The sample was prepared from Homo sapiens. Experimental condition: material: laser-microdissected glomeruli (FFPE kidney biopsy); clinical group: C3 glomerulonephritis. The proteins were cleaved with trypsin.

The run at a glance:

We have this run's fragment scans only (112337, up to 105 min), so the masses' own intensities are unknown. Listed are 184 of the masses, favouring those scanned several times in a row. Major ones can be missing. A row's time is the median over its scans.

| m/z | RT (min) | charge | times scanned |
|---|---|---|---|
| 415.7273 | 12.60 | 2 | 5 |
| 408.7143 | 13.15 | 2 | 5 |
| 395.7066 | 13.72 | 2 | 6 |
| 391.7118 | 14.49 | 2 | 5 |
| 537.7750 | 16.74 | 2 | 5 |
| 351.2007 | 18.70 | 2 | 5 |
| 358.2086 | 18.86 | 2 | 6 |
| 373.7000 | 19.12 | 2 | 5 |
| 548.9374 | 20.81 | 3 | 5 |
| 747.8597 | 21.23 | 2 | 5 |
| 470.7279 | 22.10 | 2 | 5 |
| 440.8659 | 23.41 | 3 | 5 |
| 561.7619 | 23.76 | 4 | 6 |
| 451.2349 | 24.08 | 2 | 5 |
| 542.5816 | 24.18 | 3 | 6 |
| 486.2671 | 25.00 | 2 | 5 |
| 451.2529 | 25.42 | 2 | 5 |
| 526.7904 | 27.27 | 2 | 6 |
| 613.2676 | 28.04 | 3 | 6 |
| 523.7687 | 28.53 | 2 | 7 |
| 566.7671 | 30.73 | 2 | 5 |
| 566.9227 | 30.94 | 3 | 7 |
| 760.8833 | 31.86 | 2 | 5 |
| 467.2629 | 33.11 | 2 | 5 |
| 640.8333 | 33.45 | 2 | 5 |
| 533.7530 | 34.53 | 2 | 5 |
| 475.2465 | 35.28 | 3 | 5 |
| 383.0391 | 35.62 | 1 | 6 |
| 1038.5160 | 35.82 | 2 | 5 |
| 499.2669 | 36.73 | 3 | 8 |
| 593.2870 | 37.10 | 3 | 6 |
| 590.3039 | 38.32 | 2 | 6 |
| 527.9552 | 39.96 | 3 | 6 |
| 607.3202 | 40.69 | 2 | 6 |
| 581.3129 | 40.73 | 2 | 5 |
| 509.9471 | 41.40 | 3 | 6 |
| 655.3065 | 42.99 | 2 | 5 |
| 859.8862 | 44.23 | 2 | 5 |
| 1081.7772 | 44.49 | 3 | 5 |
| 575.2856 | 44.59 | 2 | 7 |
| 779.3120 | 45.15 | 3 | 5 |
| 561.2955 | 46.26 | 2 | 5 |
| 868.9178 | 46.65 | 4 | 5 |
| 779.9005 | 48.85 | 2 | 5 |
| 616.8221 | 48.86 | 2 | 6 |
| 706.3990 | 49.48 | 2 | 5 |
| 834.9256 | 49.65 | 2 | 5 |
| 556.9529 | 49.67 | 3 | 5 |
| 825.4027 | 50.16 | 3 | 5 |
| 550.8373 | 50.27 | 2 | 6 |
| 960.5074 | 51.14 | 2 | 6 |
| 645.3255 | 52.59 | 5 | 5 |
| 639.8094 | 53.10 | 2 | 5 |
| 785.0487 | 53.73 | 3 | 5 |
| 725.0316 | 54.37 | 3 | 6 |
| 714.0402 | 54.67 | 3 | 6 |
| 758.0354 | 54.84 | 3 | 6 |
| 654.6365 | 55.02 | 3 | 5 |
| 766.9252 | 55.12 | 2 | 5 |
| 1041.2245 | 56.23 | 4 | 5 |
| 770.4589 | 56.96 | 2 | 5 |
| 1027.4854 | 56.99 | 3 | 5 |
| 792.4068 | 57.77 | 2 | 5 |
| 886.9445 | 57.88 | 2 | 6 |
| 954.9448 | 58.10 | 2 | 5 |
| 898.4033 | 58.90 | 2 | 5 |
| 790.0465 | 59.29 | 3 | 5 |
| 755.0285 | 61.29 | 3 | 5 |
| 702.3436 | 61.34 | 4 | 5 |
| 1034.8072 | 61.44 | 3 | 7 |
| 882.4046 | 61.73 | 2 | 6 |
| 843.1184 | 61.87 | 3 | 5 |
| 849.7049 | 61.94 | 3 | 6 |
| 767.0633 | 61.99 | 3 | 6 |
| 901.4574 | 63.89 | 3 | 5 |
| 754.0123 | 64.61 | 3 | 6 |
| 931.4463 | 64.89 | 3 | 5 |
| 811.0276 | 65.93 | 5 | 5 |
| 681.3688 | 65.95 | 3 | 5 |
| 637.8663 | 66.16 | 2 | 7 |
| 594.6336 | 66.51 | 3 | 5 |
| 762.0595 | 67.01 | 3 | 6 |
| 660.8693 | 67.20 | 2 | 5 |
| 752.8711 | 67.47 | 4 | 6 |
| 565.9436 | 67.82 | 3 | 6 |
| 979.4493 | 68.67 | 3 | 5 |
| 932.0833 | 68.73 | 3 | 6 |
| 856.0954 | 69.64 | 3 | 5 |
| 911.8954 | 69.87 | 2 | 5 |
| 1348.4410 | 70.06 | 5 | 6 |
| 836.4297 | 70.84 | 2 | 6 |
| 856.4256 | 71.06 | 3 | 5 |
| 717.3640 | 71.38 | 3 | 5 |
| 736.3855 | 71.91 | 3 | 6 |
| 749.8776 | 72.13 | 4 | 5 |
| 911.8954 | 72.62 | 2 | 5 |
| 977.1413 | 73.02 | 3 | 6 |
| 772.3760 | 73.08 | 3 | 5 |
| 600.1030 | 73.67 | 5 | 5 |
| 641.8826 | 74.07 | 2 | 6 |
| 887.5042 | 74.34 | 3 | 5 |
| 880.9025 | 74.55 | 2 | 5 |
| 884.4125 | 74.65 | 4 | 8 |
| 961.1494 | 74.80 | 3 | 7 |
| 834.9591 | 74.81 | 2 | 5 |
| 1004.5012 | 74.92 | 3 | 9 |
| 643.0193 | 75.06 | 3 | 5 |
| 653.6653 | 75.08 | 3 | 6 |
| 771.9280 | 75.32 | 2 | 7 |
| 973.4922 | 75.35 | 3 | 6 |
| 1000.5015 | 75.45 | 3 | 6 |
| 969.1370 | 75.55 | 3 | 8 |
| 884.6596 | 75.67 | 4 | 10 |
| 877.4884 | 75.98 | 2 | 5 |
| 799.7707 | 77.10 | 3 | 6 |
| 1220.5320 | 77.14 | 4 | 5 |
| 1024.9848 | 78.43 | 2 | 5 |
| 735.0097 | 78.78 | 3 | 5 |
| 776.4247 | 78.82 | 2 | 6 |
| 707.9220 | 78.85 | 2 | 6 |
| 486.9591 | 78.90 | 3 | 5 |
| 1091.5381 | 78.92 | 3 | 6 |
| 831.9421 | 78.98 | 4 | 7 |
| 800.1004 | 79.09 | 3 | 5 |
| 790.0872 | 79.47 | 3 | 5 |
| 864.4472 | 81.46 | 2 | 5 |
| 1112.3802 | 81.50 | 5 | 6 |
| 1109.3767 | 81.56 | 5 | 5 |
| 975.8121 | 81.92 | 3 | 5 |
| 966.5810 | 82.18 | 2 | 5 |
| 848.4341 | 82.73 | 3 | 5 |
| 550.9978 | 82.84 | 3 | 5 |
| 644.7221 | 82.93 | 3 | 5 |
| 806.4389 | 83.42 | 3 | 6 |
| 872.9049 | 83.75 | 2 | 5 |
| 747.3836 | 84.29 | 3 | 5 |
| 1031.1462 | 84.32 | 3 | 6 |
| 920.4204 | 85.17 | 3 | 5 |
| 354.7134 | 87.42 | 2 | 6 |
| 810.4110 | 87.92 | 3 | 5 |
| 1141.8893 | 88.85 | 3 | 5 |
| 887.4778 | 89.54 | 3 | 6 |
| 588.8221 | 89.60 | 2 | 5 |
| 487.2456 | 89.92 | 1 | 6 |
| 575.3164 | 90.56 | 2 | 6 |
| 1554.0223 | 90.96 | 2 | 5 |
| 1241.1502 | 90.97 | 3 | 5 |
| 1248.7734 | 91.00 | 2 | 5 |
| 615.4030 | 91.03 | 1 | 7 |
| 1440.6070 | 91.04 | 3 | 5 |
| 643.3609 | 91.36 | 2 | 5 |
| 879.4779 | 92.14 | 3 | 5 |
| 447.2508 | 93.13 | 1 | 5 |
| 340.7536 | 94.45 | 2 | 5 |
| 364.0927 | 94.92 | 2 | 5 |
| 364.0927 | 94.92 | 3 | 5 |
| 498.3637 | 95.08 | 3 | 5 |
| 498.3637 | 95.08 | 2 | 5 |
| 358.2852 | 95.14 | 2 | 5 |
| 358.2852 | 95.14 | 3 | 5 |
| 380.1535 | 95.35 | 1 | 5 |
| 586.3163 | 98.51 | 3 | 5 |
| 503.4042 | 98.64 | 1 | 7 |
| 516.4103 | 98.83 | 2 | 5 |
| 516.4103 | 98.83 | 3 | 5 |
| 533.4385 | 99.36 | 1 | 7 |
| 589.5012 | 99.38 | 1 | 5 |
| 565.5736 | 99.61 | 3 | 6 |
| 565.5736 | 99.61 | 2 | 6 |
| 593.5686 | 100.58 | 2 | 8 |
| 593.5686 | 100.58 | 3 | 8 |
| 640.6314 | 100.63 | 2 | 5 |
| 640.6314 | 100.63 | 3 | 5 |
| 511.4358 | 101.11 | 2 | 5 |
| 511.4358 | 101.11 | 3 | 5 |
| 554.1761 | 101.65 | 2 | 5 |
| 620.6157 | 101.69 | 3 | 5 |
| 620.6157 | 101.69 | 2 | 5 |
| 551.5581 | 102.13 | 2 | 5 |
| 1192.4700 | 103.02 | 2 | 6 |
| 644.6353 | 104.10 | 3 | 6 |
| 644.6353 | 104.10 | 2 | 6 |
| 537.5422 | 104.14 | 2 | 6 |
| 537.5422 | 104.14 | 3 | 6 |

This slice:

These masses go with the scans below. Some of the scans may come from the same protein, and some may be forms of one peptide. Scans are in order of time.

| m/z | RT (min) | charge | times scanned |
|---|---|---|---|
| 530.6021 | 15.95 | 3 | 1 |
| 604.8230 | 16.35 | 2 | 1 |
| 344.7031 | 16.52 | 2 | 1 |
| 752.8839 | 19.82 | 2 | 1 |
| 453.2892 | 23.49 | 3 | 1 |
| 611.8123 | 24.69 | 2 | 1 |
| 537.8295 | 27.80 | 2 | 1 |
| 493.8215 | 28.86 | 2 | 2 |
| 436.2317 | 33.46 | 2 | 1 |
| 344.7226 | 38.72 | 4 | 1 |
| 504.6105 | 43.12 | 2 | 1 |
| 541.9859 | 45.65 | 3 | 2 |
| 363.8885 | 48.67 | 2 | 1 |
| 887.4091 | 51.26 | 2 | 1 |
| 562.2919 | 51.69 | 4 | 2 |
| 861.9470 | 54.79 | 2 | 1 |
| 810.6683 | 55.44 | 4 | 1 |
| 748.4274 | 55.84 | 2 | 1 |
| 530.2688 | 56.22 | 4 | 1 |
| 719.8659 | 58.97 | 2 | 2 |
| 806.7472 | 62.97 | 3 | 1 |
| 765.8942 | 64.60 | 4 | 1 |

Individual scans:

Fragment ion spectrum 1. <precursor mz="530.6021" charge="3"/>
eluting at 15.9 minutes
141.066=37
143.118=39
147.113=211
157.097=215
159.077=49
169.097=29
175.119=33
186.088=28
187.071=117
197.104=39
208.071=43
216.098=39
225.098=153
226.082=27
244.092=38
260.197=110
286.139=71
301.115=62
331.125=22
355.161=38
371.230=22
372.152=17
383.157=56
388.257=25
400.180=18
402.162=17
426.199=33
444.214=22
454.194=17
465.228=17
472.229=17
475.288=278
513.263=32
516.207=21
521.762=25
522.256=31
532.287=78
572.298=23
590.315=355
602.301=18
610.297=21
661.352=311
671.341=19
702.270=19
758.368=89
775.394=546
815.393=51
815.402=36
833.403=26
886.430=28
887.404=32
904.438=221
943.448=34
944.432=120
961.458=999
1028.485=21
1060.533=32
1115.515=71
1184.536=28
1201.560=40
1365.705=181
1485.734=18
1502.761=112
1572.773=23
Ranking: {"SHYK(me)VGENADSQIK": "high, 85%", "another sequence or form": "very low, 15%"}
Source protein: Histone H1.0 (H1-0, P07305)
Assignments:
y1 +K 147.113
y2 +I 260.197
y3 +Q 388.257
y4 +S 475.288
y5 +D 590.315
y6 +A 661.352
y7 +N 775.394
y8 +E 904.438
y9 +G 961.458
y10 +V 1060.533
y12 +YK(me) 1365.705
y13 +H 1502.761
b2 +SH 225.098
b7 815.402
b8^2 +N 465.228
b10 +AD 1115.515
y3-NH3 371.230
y7-NH3 758.368
y8-H2O 886.430
y8-NH3 887.404
y9-H2O 943.448
y9-NH3 944.432
y9-H2O^2 472.229
y10-H2O^2 521.762
y10-NH3^2 522.256
y13-NH3 1485.734
b11-H2O 1184.536
a2 197.104
int VG 157.097
int GE-CO 159.077
int NA 186.088
int GE 187.071
int SQ 216.098
int EN-H2O 226.082
int EN 244.092
int VGE 286.139
int GEN 301.115
int DSQ 331.125
int GENA 372.152
int VGEN 400.180
int ADSQ 402.162

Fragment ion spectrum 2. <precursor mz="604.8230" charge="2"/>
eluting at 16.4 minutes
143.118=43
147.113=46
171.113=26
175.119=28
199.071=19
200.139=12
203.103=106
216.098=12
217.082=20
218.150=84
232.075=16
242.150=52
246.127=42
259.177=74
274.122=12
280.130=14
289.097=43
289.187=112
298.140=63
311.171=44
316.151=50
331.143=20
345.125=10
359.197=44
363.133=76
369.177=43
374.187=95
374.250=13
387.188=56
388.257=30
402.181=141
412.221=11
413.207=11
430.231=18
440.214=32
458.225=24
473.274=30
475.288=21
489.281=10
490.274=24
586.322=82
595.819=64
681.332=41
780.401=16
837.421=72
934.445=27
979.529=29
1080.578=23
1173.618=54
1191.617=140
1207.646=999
Ranking: {"QTK(me)GVGASGSFR": "low, 40%", "another sequence or form": "low, 60%"}
Source protein: Histone H1.0 (H1-0, P07305), if the peptide is right
Assignments:
y1 +R 175.119
y7 681.332
y8 +V 780.401
y9 +G 837.421
y10 +K(me) 979.529
y10^2 490.274
y11 +T 1080.578
b4-NH3 412.221
parent-H2O^2 595.819

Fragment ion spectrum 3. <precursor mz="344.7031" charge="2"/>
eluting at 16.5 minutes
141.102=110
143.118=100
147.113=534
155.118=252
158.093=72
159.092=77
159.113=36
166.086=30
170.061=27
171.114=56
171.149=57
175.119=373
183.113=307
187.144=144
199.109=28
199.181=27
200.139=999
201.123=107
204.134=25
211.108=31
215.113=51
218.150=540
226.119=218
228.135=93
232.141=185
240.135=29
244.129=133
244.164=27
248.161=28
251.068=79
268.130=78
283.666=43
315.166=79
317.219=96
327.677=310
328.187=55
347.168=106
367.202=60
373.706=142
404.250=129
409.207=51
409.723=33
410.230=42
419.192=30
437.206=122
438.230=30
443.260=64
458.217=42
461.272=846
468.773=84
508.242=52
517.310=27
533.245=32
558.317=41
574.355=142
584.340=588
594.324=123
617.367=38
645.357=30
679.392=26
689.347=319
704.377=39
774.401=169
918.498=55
Ranking: {"NLGSVAK": "very high, 99%"}
Source protein: Ras GTPase-activating-like protein IQGAP2 (IQGAP2, Q13576)
Assignments:
y1 +K 147.113
y2 +A 218.150
y3 +V 317.219
y4 +S 404.250
y5 +G 461.272
y6 +L 574.355
b2 +NL 228.135
y2-NH3 201.123
y5-H2O 443.260
b2-NH3 211.108
b3-NH3 268.130
a2 200.139
int LG-CO 143.118
int LG 171.114
int GSV-H2O 226.119
int GSV 244.129
int GSVA 315.166

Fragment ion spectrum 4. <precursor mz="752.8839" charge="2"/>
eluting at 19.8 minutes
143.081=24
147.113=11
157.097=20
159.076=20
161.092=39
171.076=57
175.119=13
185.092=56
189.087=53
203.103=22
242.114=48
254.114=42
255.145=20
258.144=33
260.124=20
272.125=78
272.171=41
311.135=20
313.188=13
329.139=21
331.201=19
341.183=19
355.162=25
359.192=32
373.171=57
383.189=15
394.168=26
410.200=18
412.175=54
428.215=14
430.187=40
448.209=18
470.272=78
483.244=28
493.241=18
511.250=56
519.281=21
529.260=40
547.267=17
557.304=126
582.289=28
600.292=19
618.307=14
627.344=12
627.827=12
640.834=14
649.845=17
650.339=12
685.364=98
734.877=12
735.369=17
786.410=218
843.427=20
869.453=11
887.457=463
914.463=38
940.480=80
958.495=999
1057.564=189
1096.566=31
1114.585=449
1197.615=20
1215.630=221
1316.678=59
Ranking: {"TSTTGVATTQSPTPR": "very high, 99%"}
Source protein: LIM domain only protein 7 (LMO7, Q8WWI1)
Assignments:
y1 +R 175.119
y2 +P 272.171
y4 +PT 470.272
y5 +S 557.304
y6 +Q 685.364
y7 +T 786.410
y8 +T 887.457
y9 +A 958.495
y10 +V 1057.564
y11 +G 1114.585
y12 +T 1215.630
y13 +T 1316.678
b2 +TS 189.087
b6 547.267
b7 +A 618.307
y2-NH3 255.145
y8-H2O 869.453
y9-H2O 940.480
y11-H2O 1096.566
y12-H2O 1197.615
b2-H2O 171.076
b3-H2O 272.125
b4-H2O 373.171
b6-H2O 529.260
a2 161.092
a6 519.281
int GV 157.097
int TG 159.076
int SP 185.092
int TT 203.103
int TTG-H2O 242.114
int TGV 258.144
int TTG 260.124
int TTGV 359.192
int SPTP 383.189

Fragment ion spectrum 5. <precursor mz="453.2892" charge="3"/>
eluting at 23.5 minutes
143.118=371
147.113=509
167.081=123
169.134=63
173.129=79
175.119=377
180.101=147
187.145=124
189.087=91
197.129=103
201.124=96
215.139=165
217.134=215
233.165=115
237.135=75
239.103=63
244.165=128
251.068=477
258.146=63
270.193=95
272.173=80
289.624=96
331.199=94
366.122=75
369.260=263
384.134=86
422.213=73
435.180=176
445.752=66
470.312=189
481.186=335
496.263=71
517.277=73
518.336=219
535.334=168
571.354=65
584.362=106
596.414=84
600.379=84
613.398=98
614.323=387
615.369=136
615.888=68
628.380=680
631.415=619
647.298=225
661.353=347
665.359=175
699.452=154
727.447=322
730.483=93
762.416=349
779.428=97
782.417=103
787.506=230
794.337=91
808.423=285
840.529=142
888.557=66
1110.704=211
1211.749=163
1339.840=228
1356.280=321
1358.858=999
Ranking: {"RLVTTGVLK(me)QTK": "moderate, 70%", "RLVTTGVLKQTK(me)": "very low, 15%", "another sequence or form": "very low, 15%"}
Source protein: Histone H1.0 (H1-0, P07305)
Assignments, taking the likeliest candidate:
y1 +K 147.113
y4 +K(me)QT 518.336
y5 +L 631.415
y6 +V 730.483
y7 +G 787.506
y8 +T 888.557
b2 +RL 270.193
b3 +V 369.260
b4 +T 470.312
b5 +T 571.354
b6 +G 628.380
b7 +V 727.447
b8 +L 840.529
b10 +K(me)Q 1110.704
b11 +T 1211.749
y3-NH3^2 180.101
y5-H2O 613.398
a7 699.452
int TGV 258.146

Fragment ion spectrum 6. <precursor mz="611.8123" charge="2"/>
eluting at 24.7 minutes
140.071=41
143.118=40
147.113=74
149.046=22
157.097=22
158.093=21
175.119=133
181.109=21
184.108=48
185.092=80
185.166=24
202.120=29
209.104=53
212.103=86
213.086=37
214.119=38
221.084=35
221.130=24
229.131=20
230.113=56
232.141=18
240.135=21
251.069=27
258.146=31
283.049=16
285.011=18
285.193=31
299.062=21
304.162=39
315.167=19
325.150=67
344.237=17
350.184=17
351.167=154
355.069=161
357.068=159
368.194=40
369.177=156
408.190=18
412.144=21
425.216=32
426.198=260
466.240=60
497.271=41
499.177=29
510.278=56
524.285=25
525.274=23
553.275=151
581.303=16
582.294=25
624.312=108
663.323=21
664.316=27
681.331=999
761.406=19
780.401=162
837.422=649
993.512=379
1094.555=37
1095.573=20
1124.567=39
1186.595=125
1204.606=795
Ranking: {"QTK(fo)GVGASGSFR": "high, 90%"}
Source protein: Histone H1.0 (H1-0, P07305)
Assignments:
y1 +R 175.119
y4 +GSF 466.240
y5 +S 553.275
y6 +A 624.312
y7 +G 681.331
y8 +V 780.401
y9 +G 837.422
y10 +K(fo) 993.512
y11 +T 1094.555
b2 +QT 230.113
y1-NH3 158.093
y7-H2O 663.323
b2-H2O 212.103
b2-NH3 213.086
b3-H2O 368.194
b3-NH3 369.177
b4-H2O 425.216
b4-NH3 426.198
b5-H2O 524.285
b6-H2O 581.303
b6-NH3 582.294
a2 202.120
int GV 157.097
int K(fo)G 214.119
int TK(fo)-H2O 240.135
int TK(fo) 258.146
int TK(fo)G 315.167

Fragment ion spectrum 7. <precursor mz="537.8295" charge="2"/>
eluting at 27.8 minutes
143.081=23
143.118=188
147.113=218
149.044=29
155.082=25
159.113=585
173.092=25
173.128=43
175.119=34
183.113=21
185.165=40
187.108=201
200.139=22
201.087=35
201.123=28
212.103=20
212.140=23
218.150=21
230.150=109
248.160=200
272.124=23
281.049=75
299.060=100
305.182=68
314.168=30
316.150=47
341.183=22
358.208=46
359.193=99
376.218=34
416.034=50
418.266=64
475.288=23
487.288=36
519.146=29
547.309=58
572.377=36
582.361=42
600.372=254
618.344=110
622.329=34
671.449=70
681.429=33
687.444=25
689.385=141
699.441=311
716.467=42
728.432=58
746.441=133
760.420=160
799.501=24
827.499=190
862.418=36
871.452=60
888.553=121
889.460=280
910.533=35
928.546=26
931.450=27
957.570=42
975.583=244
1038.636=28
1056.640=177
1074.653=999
Ranking: {"VTTGVLKQTK": "very high, 99%"}
Source protein: Histone H1.0 (H1-0, P07305)
Assignments:
y1 +K 147.113
y2 +T 248.160
y3 +Q 376.218
y6 +VLK 716.467
y9 +TTG 975.583
b2 +VT 201.123
b4 +TG 359.193
b7 +VLK 699.441
b8 +Q 827.499
b9 +T 928.546
y2-H2O 230.150
y3-H2O 358.208
y4-NH3 487.288
y5-NH3 600.372
y9-H2O 957.570
b2-H2O 183.113
b4-H2O 341.183
b7-H2O 681.429
b9-H2O 910.533
a2 173.128
a7 671.449
a8 799.501
parent 1074.653

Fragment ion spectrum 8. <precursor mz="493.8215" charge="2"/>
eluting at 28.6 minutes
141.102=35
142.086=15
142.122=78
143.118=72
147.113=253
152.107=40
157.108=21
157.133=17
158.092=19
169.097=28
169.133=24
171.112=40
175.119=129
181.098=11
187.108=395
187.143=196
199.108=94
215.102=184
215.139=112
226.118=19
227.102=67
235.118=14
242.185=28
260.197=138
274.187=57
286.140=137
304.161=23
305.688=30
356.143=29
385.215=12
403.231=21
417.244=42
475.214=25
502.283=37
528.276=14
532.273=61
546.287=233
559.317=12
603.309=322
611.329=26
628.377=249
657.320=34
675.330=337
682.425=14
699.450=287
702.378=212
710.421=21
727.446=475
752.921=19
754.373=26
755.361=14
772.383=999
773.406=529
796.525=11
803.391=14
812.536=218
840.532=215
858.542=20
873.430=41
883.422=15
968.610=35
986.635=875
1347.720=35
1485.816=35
Ranking: {"RLVTTGVLK": "high, 90%"}
Source protein: Histone H1.0 (H1-0, P07305)
Assignments:
y1 +K 147.113
y2 +L 260.197
b6 628.377
b7 +V 727.446
b8 +L 840.532
y2-H2O 242.185
b6-H2O^2 305.688
b7-NH3 710.421
a7 699.450
a8 812.536
parent 986.635
Probably mixed in: LTPEELER [z=2] - y1 175.119, b2 215.139, y2 304.161, y3 417.244, y4 546.287, y5 675.330, y6 772.383, y7 873.430

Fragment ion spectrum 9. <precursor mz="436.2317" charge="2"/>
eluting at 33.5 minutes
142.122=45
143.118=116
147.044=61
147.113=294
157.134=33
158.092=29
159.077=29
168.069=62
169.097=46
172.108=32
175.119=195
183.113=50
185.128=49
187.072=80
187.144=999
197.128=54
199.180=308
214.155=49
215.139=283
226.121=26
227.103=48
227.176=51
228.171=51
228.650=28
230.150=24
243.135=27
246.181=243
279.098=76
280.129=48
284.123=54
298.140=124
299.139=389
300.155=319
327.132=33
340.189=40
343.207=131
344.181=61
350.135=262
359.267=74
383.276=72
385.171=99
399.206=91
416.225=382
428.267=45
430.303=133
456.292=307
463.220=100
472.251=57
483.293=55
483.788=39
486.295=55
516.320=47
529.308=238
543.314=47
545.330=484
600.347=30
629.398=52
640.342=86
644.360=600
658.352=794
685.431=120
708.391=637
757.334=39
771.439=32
Ranking: {"YYDALVK": "very high, 99%"}
Source protein: Ras GTPase-activating-like protein IQGAP2 (IQGAP2, Q13576)
Assignments:
y1 +K 147.113
y2 +V 246.181
y3 +L 359.267
y4 +A 430.303
y5 +D 545.330
y6 +Y 708.391
b2 +YY 327.132
y2-H2O 228.171
a2 299.139
int DAL 300.155
int YDA 350.135
int YDAL 463.220
Probably mixed in: TIELPSGR [z=2] - y1 175.119, b2 215.139, b3 344.181, y4 416.225, y5 529.308, y6 658.352, y7 771.439

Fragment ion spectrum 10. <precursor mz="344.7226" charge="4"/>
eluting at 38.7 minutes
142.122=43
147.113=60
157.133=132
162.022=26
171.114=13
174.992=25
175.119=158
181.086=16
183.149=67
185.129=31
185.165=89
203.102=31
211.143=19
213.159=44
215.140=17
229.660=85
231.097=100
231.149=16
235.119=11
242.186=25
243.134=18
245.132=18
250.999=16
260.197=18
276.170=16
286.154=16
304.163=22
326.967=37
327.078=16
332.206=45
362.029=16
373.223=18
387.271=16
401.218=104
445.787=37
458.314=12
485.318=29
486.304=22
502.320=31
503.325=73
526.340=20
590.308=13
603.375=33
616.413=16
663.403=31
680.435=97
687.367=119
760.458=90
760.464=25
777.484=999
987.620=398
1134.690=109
Ranking: {"IKFPLPHRVLR": "very high, 99%"}
Source protein: Large ribosomal subunit protein eL20 (RPL18A, Q02543)
Assignments:
y1 +R 175.119
y3 +VL 387.271
y5 +HR 680.435
y6 +P 777.484
y7^2 +L 445.787
y8 +P 987.620
y9 +F 1134.690
b2 +IK 242.186
b4 +FP 486.304
y5-NH3 663.403
y5-NH3^2 332.206
y6-NH3 760.458
a4 458.314
int PL-CO 183.149
int VL-CO 185.165
int PL 211.143
int VL 213.159
int PH 235.119
int KF 276.170
int KFP 373.223
int PHRVL 603.375

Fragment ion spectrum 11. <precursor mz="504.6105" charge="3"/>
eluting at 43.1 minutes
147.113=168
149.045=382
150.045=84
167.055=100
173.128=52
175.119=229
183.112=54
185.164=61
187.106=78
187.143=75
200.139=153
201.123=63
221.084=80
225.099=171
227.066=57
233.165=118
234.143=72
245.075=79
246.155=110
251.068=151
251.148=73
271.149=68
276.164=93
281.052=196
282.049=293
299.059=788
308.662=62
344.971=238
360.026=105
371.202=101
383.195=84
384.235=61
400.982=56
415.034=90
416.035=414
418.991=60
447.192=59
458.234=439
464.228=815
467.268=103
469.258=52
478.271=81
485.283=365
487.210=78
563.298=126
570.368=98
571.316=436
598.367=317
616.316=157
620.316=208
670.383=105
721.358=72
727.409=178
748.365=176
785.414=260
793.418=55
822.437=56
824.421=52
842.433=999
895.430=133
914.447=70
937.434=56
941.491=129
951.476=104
Ranking: {"NRITLEDVISHSK": "very high, 99%"}
Source protein: Ras GTPase-activating-like protein IQGAP2 (IQGAP2, Q13576)
Assignments:
y1 +K 147.113
y2 +S 234.143
y3 +H 371.202
y4 +S 458.234
y5 +I 571.316
y6 +V 670.383
y7 +D 785.414
y8 +E 914.447
b2 +NR 271.149
b3 +I 384.235
b4 +T 485.283
b5 +L 598.367
b6 +E 727.409
b7 +D 842.433
b8 +V 941.491
b4-H2O 467.268
b7-H2O 824.421
a5 570.368
Probably mixed in: NLLHVTDTGVGMTR [z=3] - y1 175.119, y2 276.164, y4 464.228, b4 478.271, y5 563.298, y6 620.316, y7 721.358, b7 793.418, y9 937.434

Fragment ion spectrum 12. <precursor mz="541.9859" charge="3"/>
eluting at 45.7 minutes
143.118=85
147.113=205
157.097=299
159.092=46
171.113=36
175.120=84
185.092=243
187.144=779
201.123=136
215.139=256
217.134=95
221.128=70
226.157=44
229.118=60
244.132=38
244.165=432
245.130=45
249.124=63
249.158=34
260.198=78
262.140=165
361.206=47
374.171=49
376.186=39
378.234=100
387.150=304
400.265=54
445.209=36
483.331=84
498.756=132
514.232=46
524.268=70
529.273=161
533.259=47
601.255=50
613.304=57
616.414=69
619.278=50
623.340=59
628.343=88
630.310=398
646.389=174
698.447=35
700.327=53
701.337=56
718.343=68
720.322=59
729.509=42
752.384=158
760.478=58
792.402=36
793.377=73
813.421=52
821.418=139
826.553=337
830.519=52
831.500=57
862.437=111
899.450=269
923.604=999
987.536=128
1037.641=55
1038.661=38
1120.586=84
Ranking: {"TLVGSENPPLTVIRK": "very high, 99%"}
Source protein: Ras GTPase-activating-like protein IQGAP2 (IQGAP2, Q13576)
Assignments:
y1 +K 147.113
y5 616.414
y7 +PL 826.553
y8 +P 923.604
y9 +N 1037.641
b2 +TL 215.139
b7 701.337
a2 187.144
Probably mixed in: SPFEVYVDK [z=2] - b2 185.092, y2 262.140, y3 361.206, y4 524.268, y5 623.340, y6 752.384, y7 899.450

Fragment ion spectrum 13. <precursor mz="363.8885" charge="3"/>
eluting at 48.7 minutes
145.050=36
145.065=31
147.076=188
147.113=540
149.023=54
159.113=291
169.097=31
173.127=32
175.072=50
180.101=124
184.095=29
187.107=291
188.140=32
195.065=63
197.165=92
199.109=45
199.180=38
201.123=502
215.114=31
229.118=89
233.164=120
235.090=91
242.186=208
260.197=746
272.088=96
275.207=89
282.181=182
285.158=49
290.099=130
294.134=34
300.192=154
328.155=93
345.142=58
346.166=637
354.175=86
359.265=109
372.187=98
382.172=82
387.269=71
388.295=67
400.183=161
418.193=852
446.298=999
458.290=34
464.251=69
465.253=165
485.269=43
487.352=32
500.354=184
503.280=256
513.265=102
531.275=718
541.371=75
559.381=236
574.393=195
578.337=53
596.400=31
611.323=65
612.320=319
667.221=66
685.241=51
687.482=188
Ranking: {"KSSDILSVLK": "very high, 99%"}
Source protein: Ras GTPase-activating-like protein IQGAP2 (IQGAP2, Q13576)
Assignments:
y1 +K 147.113
y2 +L 260.197
y3 +V 359.265
y4 +S 446.298
y5 +L 559.381
b4 418.193
b5 +I 531.275
y2-H2O 242.186
y5-H2O 541.371
b2-NH3 199.109
b3-H2O 285.158
b4-H2O 400.183
b5-H2O 513.265
a2 188.140
a5 503.280
int SS-CO 147.076
int SV-CO 159.113
int SV-H2O 169.097
int LS-CO 173.127
int SS 175.072
int SV 187.107
int LS 201.123
int DI 229.118
int SSD-H2O 272.088
int LSV-H2O 282.181
int SSD 290.099
int LSV 300.192

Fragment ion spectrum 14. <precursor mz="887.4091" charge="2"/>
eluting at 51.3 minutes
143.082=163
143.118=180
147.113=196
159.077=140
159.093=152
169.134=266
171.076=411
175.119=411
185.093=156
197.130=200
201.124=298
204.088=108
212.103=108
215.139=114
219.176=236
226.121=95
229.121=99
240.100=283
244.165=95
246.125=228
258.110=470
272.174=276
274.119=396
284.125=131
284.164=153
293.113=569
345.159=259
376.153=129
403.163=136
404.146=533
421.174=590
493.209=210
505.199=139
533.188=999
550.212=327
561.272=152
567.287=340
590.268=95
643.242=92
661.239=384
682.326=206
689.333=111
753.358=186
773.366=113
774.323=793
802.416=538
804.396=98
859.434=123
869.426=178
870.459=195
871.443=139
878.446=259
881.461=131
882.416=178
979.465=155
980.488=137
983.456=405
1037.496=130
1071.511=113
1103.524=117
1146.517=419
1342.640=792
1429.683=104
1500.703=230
Ranking: {"SWASPVYTEADGTFSR": "very high, 99%"}
Source protein: a variant or close relative of LIM domain only protein 7 (LMO7, Q8WWI1)
Assignments:
y1 +R 175.119
y5 567.287
y6 +D 682.326
y7 +A 753.358
y8 +E 882.416
y9 +T 983.456
y10 +Y 1146.517
y12 +PV 1342.640
y13 +S 1429.683
y14 +A 1500.703
b2 +SW 274.119
b3 +A 345.159
b7-H2O 773.366
a2 246.125
int SPV 284.164
int DGTF 421.174
imm(W) 159.093

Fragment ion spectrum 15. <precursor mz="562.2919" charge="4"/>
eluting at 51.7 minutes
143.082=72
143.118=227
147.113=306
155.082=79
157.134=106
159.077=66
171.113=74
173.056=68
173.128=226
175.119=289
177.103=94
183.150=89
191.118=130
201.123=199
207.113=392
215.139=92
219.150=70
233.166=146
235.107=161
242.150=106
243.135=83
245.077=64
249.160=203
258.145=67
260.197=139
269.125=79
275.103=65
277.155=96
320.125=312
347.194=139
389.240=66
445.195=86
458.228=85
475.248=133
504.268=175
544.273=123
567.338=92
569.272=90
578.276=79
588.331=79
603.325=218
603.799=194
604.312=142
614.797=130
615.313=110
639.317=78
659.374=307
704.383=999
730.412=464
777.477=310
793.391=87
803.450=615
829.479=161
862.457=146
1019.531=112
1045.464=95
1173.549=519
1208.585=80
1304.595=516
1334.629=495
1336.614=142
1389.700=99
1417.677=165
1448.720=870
Ranking: no peptide assigned

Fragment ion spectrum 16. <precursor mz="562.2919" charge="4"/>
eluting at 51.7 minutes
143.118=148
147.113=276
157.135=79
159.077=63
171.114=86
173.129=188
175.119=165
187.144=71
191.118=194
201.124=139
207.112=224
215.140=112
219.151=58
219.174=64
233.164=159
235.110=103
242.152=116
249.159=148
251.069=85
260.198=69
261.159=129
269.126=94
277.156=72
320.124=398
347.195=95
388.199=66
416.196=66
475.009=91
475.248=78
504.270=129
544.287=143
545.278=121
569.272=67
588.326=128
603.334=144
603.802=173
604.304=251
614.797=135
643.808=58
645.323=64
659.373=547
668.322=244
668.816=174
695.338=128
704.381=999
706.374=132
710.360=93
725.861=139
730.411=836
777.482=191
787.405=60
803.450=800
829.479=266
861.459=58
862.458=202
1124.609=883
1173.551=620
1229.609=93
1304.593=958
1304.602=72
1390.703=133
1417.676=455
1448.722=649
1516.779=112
Ranking: {"K(me)STDHPKYSDMIVAAIQAEK": "low, 60%", "KSTDHPK(me)YSDMIVAAIQAEK": "very low, 25%", "another sequence or form": "very low, 15%"}
Source protein: Histone H1.0 (H1-0, P07305)
Assignments, taking the likeliest candidate:
y1 +K 147.113
y3 +AE 347.195
y4 +Q 475.248
y6 +AI 659.373
y7 +A 730.411
y8 +V 829.479
b10 1173.551
b11 +M 1304.593
b12 +I 1417.676
int VAA 242.152

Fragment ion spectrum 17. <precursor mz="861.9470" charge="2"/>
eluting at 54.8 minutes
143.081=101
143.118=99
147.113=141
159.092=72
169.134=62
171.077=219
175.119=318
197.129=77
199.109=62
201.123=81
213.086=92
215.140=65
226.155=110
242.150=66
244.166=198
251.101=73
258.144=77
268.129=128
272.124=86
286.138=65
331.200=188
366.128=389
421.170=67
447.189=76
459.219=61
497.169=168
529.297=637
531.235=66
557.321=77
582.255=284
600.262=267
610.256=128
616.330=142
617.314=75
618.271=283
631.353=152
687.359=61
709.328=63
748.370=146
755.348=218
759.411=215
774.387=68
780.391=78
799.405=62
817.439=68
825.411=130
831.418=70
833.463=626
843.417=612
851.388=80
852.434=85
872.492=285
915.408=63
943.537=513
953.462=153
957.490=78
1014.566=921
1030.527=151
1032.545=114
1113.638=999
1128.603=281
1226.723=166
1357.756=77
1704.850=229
Ranking: {"YSDMIVAAIQAEK(me)NR": "moderate, 75%", "YSDMIVAAIQAE(me)KNR": "very low, 10%", "another sequence or form": "very low, 15%"}
Source protein: Histone H1.0 (H1-0, P07305)
Assignments, taking the likeliest candidate:
y1 +R 175.119
y5 631.353
y6 +Q 759.411
y7 +I 872.492
y8 +A 943.537
y9 +A 1014.566
y10 +V 1113.638
y10^2 557.321
y11 +I 1226.723
y12 +M 1357.756
b2 +YS 251.101
b3 +D 366.128
b4 +M 497.169
b5 +I 610.256
b6 +V 709.328
b8 +AA 851.388
a5 582.255
int VAA 242.150
int SDMI 447.189

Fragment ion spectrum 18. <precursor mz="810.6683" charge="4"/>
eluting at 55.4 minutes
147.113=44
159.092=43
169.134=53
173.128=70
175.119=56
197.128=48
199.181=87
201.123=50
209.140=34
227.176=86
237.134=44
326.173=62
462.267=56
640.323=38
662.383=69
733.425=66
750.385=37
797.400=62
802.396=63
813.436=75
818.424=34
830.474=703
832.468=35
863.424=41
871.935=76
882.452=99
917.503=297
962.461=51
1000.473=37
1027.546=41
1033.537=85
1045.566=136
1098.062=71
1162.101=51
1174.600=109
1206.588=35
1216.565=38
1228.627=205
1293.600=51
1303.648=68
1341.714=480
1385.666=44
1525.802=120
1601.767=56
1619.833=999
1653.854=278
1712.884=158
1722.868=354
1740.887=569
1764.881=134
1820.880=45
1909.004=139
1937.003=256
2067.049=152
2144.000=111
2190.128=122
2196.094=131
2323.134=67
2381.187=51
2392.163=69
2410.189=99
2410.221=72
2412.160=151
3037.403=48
Ranking: {"REDRVTTEIQLPSQSPVEEQSPASLSSLR": "very high, 99%"}
Source protein: LIM domain only protein 7 (LMO7, Q8WWI1)
Assignments:
y1 +R 175.119
y4 +SSL 462.267
y6 +SL 662.383
y7 +A 733.425
y8 +P 830.474
y9 +S 917.503
y10 +Q 1045.566
y11 +E 1174.600
y12 +E 1303.648
y14^2 +PV 750.385
b10 1228.627
b11 +L 1341.714
b13 +PS 1525.802
b14 +Q 1653.854
b15 +S 1740.887
b17 +PV 1937.003
b18^2 +E 1033.537
b19^2 +E 1098.062
b20 +Q 2323.134
b21 +S 2410.189
y8-NH3 813.436
y10-H2O 1027.546
b14-H2O^2 818.424
b15-H2O 1722.868
b21-H2O 2392.163
a15 1712.884
a17 1909.004
int PV-CO 169.134
int VT-CO 173.128
int PV 197.128
int VT 201.123
int PVE 326.173

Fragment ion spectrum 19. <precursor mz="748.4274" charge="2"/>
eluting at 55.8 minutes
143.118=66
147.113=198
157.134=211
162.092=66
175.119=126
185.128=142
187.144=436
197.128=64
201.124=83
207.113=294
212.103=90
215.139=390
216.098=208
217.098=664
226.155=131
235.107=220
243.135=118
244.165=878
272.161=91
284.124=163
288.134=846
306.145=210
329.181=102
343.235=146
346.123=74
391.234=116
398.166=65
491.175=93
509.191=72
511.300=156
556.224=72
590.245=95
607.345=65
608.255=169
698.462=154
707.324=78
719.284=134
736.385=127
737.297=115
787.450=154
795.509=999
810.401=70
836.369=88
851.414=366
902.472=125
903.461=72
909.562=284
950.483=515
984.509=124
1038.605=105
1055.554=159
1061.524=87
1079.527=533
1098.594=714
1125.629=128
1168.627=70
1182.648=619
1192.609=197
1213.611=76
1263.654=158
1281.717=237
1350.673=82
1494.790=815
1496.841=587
Relative to scan 12, the neutral mass is about 128.10 Da lighter. The peaks in common include that scan's b2. Moved by the same mass: that scan's y7 to 698.462 (y6 here), y8 to 795.509 (y7 here), y9 to 909.562 (y8 here).
Ranking: {"TLVGSENPPLTVIR": "very high, 99%"}
Source protein: Ras GTPase-activating-like protein IQGAP2 (IQGAP2, Q13576)
Assignments:
y1 +R 175.119
y6 698.462
y7 +P 795.509
y8 +N 909.562
y9 +E 1038.605
y10 +S 1125.629
y11 +G 1182.648
y12 +V 1281.717
b2 +TL 215.139
b2-H2O 197.128
a2 187.144
Probably mixed in: GGPADPVDYLPAAPR [z=2] - b3 212.103, b5 398.166, y5 511.300, y7 787.450, y8 902.472, y10 1098.594

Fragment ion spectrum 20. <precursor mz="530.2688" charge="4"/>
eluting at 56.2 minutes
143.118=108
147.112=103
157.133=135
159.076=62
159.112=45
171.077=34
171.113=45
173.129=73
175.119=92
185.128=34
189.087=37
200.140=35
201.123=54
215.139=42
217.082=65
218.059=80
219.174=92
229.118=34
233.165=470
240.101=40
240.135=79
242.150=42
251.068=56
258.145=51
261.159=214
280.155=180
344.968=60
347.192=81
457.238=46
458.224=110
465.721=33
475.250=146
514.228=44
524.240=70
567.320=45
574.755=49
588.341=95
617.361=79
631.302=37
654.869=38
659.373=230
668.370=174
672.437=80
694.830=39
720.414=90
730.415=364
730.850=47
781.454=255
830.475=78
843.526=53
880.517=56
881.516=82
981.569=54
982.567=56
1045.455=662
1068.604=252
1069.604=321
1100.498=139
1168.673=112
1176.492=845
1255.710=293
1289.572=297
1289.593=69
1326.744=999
Ranking: {"STDHPK(me)YSDMIVAAIQAEK": "moderate, 70%", "STD(me)HPKYSDMIVAAIQAEK": "very low, 10%", "another sequence or form": "very low, 20%"}
Source protein: Histone H1.0 (H1-0, P07305), if the peptide is right
Assignments, taking the likeliest candidate:
y1 +K 147.112
y3 +AE 347.192
y4 +Q 475.250
y5 +I 588.341
y6 +A 659.373
y7 +A 730.415
b2 +ST 189.087
b8^2 465.721
b9 +D 1045.455
b10 +M 1176.492
b11 +I 1289.593
b12^2 +V 694.830
y2-H2O 258.145
y4-H2O 457.238
y4-NH3 458.224
b2-H2O 171.077
b9-H2O^2 514.228
int VAA 242.150

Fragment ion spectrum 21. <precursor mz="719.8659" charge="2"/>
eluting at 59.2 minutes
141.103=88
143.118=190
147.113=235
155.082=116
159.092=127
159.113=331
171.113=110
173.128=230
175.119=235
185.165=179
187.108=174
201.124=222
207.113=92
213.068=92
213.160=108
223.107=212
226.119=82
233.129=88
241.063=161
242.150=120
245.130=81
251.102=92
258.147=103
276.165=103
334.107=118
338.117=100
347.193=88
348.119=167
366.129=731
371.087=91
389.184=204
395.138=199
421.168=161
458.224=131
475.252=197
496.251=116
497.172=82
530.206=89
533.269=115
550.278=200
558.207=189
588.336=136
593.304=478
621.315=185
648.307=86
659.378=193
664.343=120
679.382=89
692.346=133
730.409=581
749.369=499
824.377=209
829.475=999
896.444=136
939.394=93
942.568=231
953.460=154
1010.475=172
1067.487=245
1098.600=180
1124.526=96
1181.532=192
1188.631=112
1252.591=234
Ranking: {"YSDMIVAAIQAEK": "very high, 99%"}
Source protein: Histone H1.0 (H1-0, P07305)
Assignments:
y1 +K 147.113
y3 +AE 347.193
y4 +Q 475.252
y5 +I 588.336
y6 +A 659.378
y7 +A 730.409
y8 +V 829.475
y9 +I 942.568
y11 +DM 1188.631
b2 +YS 251.102
b3 +D 366.129
b4 +M 497.172
y2-H2O 258.147
y4-NH3 458.224
b3-H2O 348.119
a2 223.107
int VAA 242.150
int SDM 334.107

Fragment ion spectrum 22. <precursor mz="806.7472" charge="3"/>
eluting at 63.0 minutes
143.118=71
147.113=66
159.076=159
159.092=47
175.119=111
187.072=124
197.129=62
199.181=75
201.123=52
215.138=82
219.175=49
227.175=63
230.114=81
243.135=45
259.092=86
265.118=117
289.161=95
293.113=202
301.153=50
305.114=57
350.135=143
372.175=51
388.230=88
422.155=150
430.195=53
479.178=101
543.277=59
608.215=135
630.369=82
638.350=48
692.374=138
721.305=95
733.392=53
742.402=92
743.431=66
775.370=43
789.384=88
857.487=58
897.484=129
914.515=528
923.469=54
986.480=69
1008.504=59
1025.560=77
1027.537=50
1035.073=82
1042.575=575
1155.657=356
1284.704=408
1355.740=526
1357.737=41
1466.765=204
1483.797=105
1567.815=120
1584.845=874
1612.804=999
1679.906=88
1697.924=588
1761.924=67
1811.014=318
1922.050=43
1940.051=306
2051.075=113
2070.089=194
Ranking: {"DAYEELLTQAEIQGNINKVNR": "very high, 99%"}
Source protein: Ras GTPase-activating-like protein IQGAP2 (IQGAP2, Q13576)
Assignments:
y1 +R 175.119
y2 +N 289.161
y3 +V 388.230
y5 +NK 630.369
y7 +NI 857.487
y8 +G 914.515
y9 +Q 1042.575
y10 +I 1155.657
y11 +E 1284.704
y12 +A 1355.740
y13 +Q 1483.797
y13^2 742.402
y14 +T 1584.845
y15 +L 1697.924
y16 +L 1811.014
y17 +E 1940.051
b2 +DA 187.072
b3 +Y 350.135
b4 +E 479.178
b5 +E 608.215
b6 +L 721.305
y8-NH3 897.484
y9-NH3 1025.560
y13-NH3 1466.765
y13-H2O^2 733.392
y14-NH3 1567.815
y15-H2O 1679.906
y17-H2O 1922.050
y18-H2O 2051.075
a2 159.076
int LT-H2O 197.129
int LL-CO 199.181
int LT 215.138
int LL 227.175
int TQ 230.114
int EL 243.135
int EE 259.092
int YE-CO 265.118
int YE 293.113
int TQA 301.153
int EEL 372.175
int YEE 422.155
int TQAE 430.195

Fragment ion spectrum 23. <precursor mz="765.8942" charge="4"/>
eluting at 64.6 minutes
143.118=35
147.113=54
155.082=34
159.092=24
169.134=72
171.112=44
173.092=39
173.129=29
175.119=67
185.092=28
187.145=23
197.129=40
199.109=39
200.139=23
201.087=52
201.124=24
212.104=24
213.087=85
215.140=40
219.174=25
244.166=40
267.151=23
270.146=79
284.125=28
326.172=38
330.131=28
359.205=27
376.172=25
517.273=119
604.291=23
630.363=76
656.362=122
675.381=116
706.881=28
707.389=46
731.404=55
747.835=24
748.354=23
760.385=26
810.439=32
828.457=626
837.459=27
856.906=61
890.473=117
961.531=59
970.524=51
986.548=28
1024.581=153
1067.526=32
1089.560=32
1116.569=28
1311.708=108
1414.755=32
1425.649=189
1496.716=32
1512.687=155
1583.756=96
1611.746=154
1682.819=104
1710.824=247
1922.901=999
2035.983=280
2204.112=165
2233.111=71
Ranking: {"RRSQFFEQGSSDSVVPDLPVPTISAPSR as its M+1 isotope": "high, 90%"}
Source protein: LIM domain only protein 7 (LMO7, Q8WWI1)
Assignments:
y1 +R 175.119
y3 +PS 359.205
y5 +SA 517.273
y6 +I 630.363
y7 +T 731.404
y8 +P 828.457
y10 +PV 1024.581
b12 1425.649
b13 +S 1512.687
b14 +V 1611.746
b15 +V 1710.824
b17 +PD 1922.901
b18 +L 2035.983
b20^2 +PV 1116.569
y8-H2O 810.439
b13-H2O^2 747.835
a14 1583.756
a15 1682.819
int VP-CO 169.134
int PT-CO 171.112
int IS-CO 173.129
int PS 185.092
int TI-CO 187.145
int VP 197.129
int PT 199.109
int IS 201.124
int PD 213.087
int TI 215.140
int PDL 326.172

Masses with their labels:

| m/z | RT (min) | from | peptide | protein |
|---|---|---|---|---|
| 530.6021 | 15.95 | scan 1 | SHYK(me)VGENADSQIK | H1-0 |
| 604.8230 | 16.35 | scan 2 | QTK(me)GVGASGSFR (only a guess) | H1-0, if the peptide is right |
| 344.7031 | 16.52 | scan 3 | NLGSVAK | IQGAP2 |
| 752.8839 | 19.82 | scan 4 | TSTTGVATTQSPTPR | LMO7 |
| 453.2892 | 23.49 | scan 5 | RLVTTGVLK(me)QTK (site uncertain) | H1-0 |
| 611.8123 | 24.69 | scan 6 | QTK(fo)GVGASGSFR | H1-0 |
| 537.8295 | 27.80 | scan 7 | VTTGVLKQTK | H1-0 |
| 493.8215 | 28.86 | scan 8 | RLVTTGVLK | H1-0 |
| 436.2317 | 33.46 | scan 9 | YYDALVK | IQGAP2 |
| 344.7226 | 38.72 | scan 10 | IKFPLPHRVLR | RPL18A |
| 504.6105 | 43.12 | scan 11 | NRITLEDVISHSK | IQGAP2 |
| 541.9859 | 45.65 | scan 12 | TLVGSENPPLTVIRK | IQGAP2 |
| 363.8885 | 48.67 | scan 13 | KSSDILSVLK | IQGAP2 |
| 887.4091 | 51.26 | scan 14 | SWASPVYTEADGTFSR | a variant or close relative of LMO7 |
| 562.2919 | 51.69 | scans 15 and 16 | K(me)STDHPKYSDMIVAAIQAEK (site uncertain) | H1-0 |
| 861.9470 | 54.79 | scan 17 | YSDMIVAAIQAEK(me)NR (site uncertain) | H1-0 |
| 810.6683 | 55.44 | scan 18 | REDRVTTEIQLPSQSPVEEQSPASLSSLR | LMO7 |
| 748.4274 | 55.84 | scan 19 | TLVGSENPPLTVIR | IQGAP2 |
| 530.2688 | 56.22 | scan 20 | STDHPK(me)YSDMIVAAIQAEK (uncertain) | H1-0, if the peptide is right |
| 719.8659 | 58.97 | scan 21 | YSDMIVAAIQAEK | H1-0 |
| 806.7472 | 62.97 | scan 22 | DAYEELLTQAEIQGNINKVNR | IQGAP2 |
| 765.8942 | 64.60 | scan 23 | RRSQFFEQGSSDSVVPDLPVPTISAPSR as its M+1 isotope | LMO7 |

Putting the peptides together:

- Scans 1, 5, 6, 7, 8, 16, 17 and 21: 8 peptides of Histone H1.0 (H1-0, P07305). These scans cover residues 21-42, 56-69 and 74-94 of its 194 residues. Scans 2 and 20 may belong here too.
- Scans 3, 9, 11, 12, 13, 19 and 22: 7 peptides of Ras GTPase-activating-like protein IQGAP2 (IQGAP2, Q13576). These scans cover residues 283-303, 553-562, 579-585, 772-786, 838-850 and 1137-1143 of its 1575 residues.
- Scans 4, 14, 18 and 23: 4 peptides of LIM domain only protein 7 (LMO7, Q8WWI1) or of its close relatives.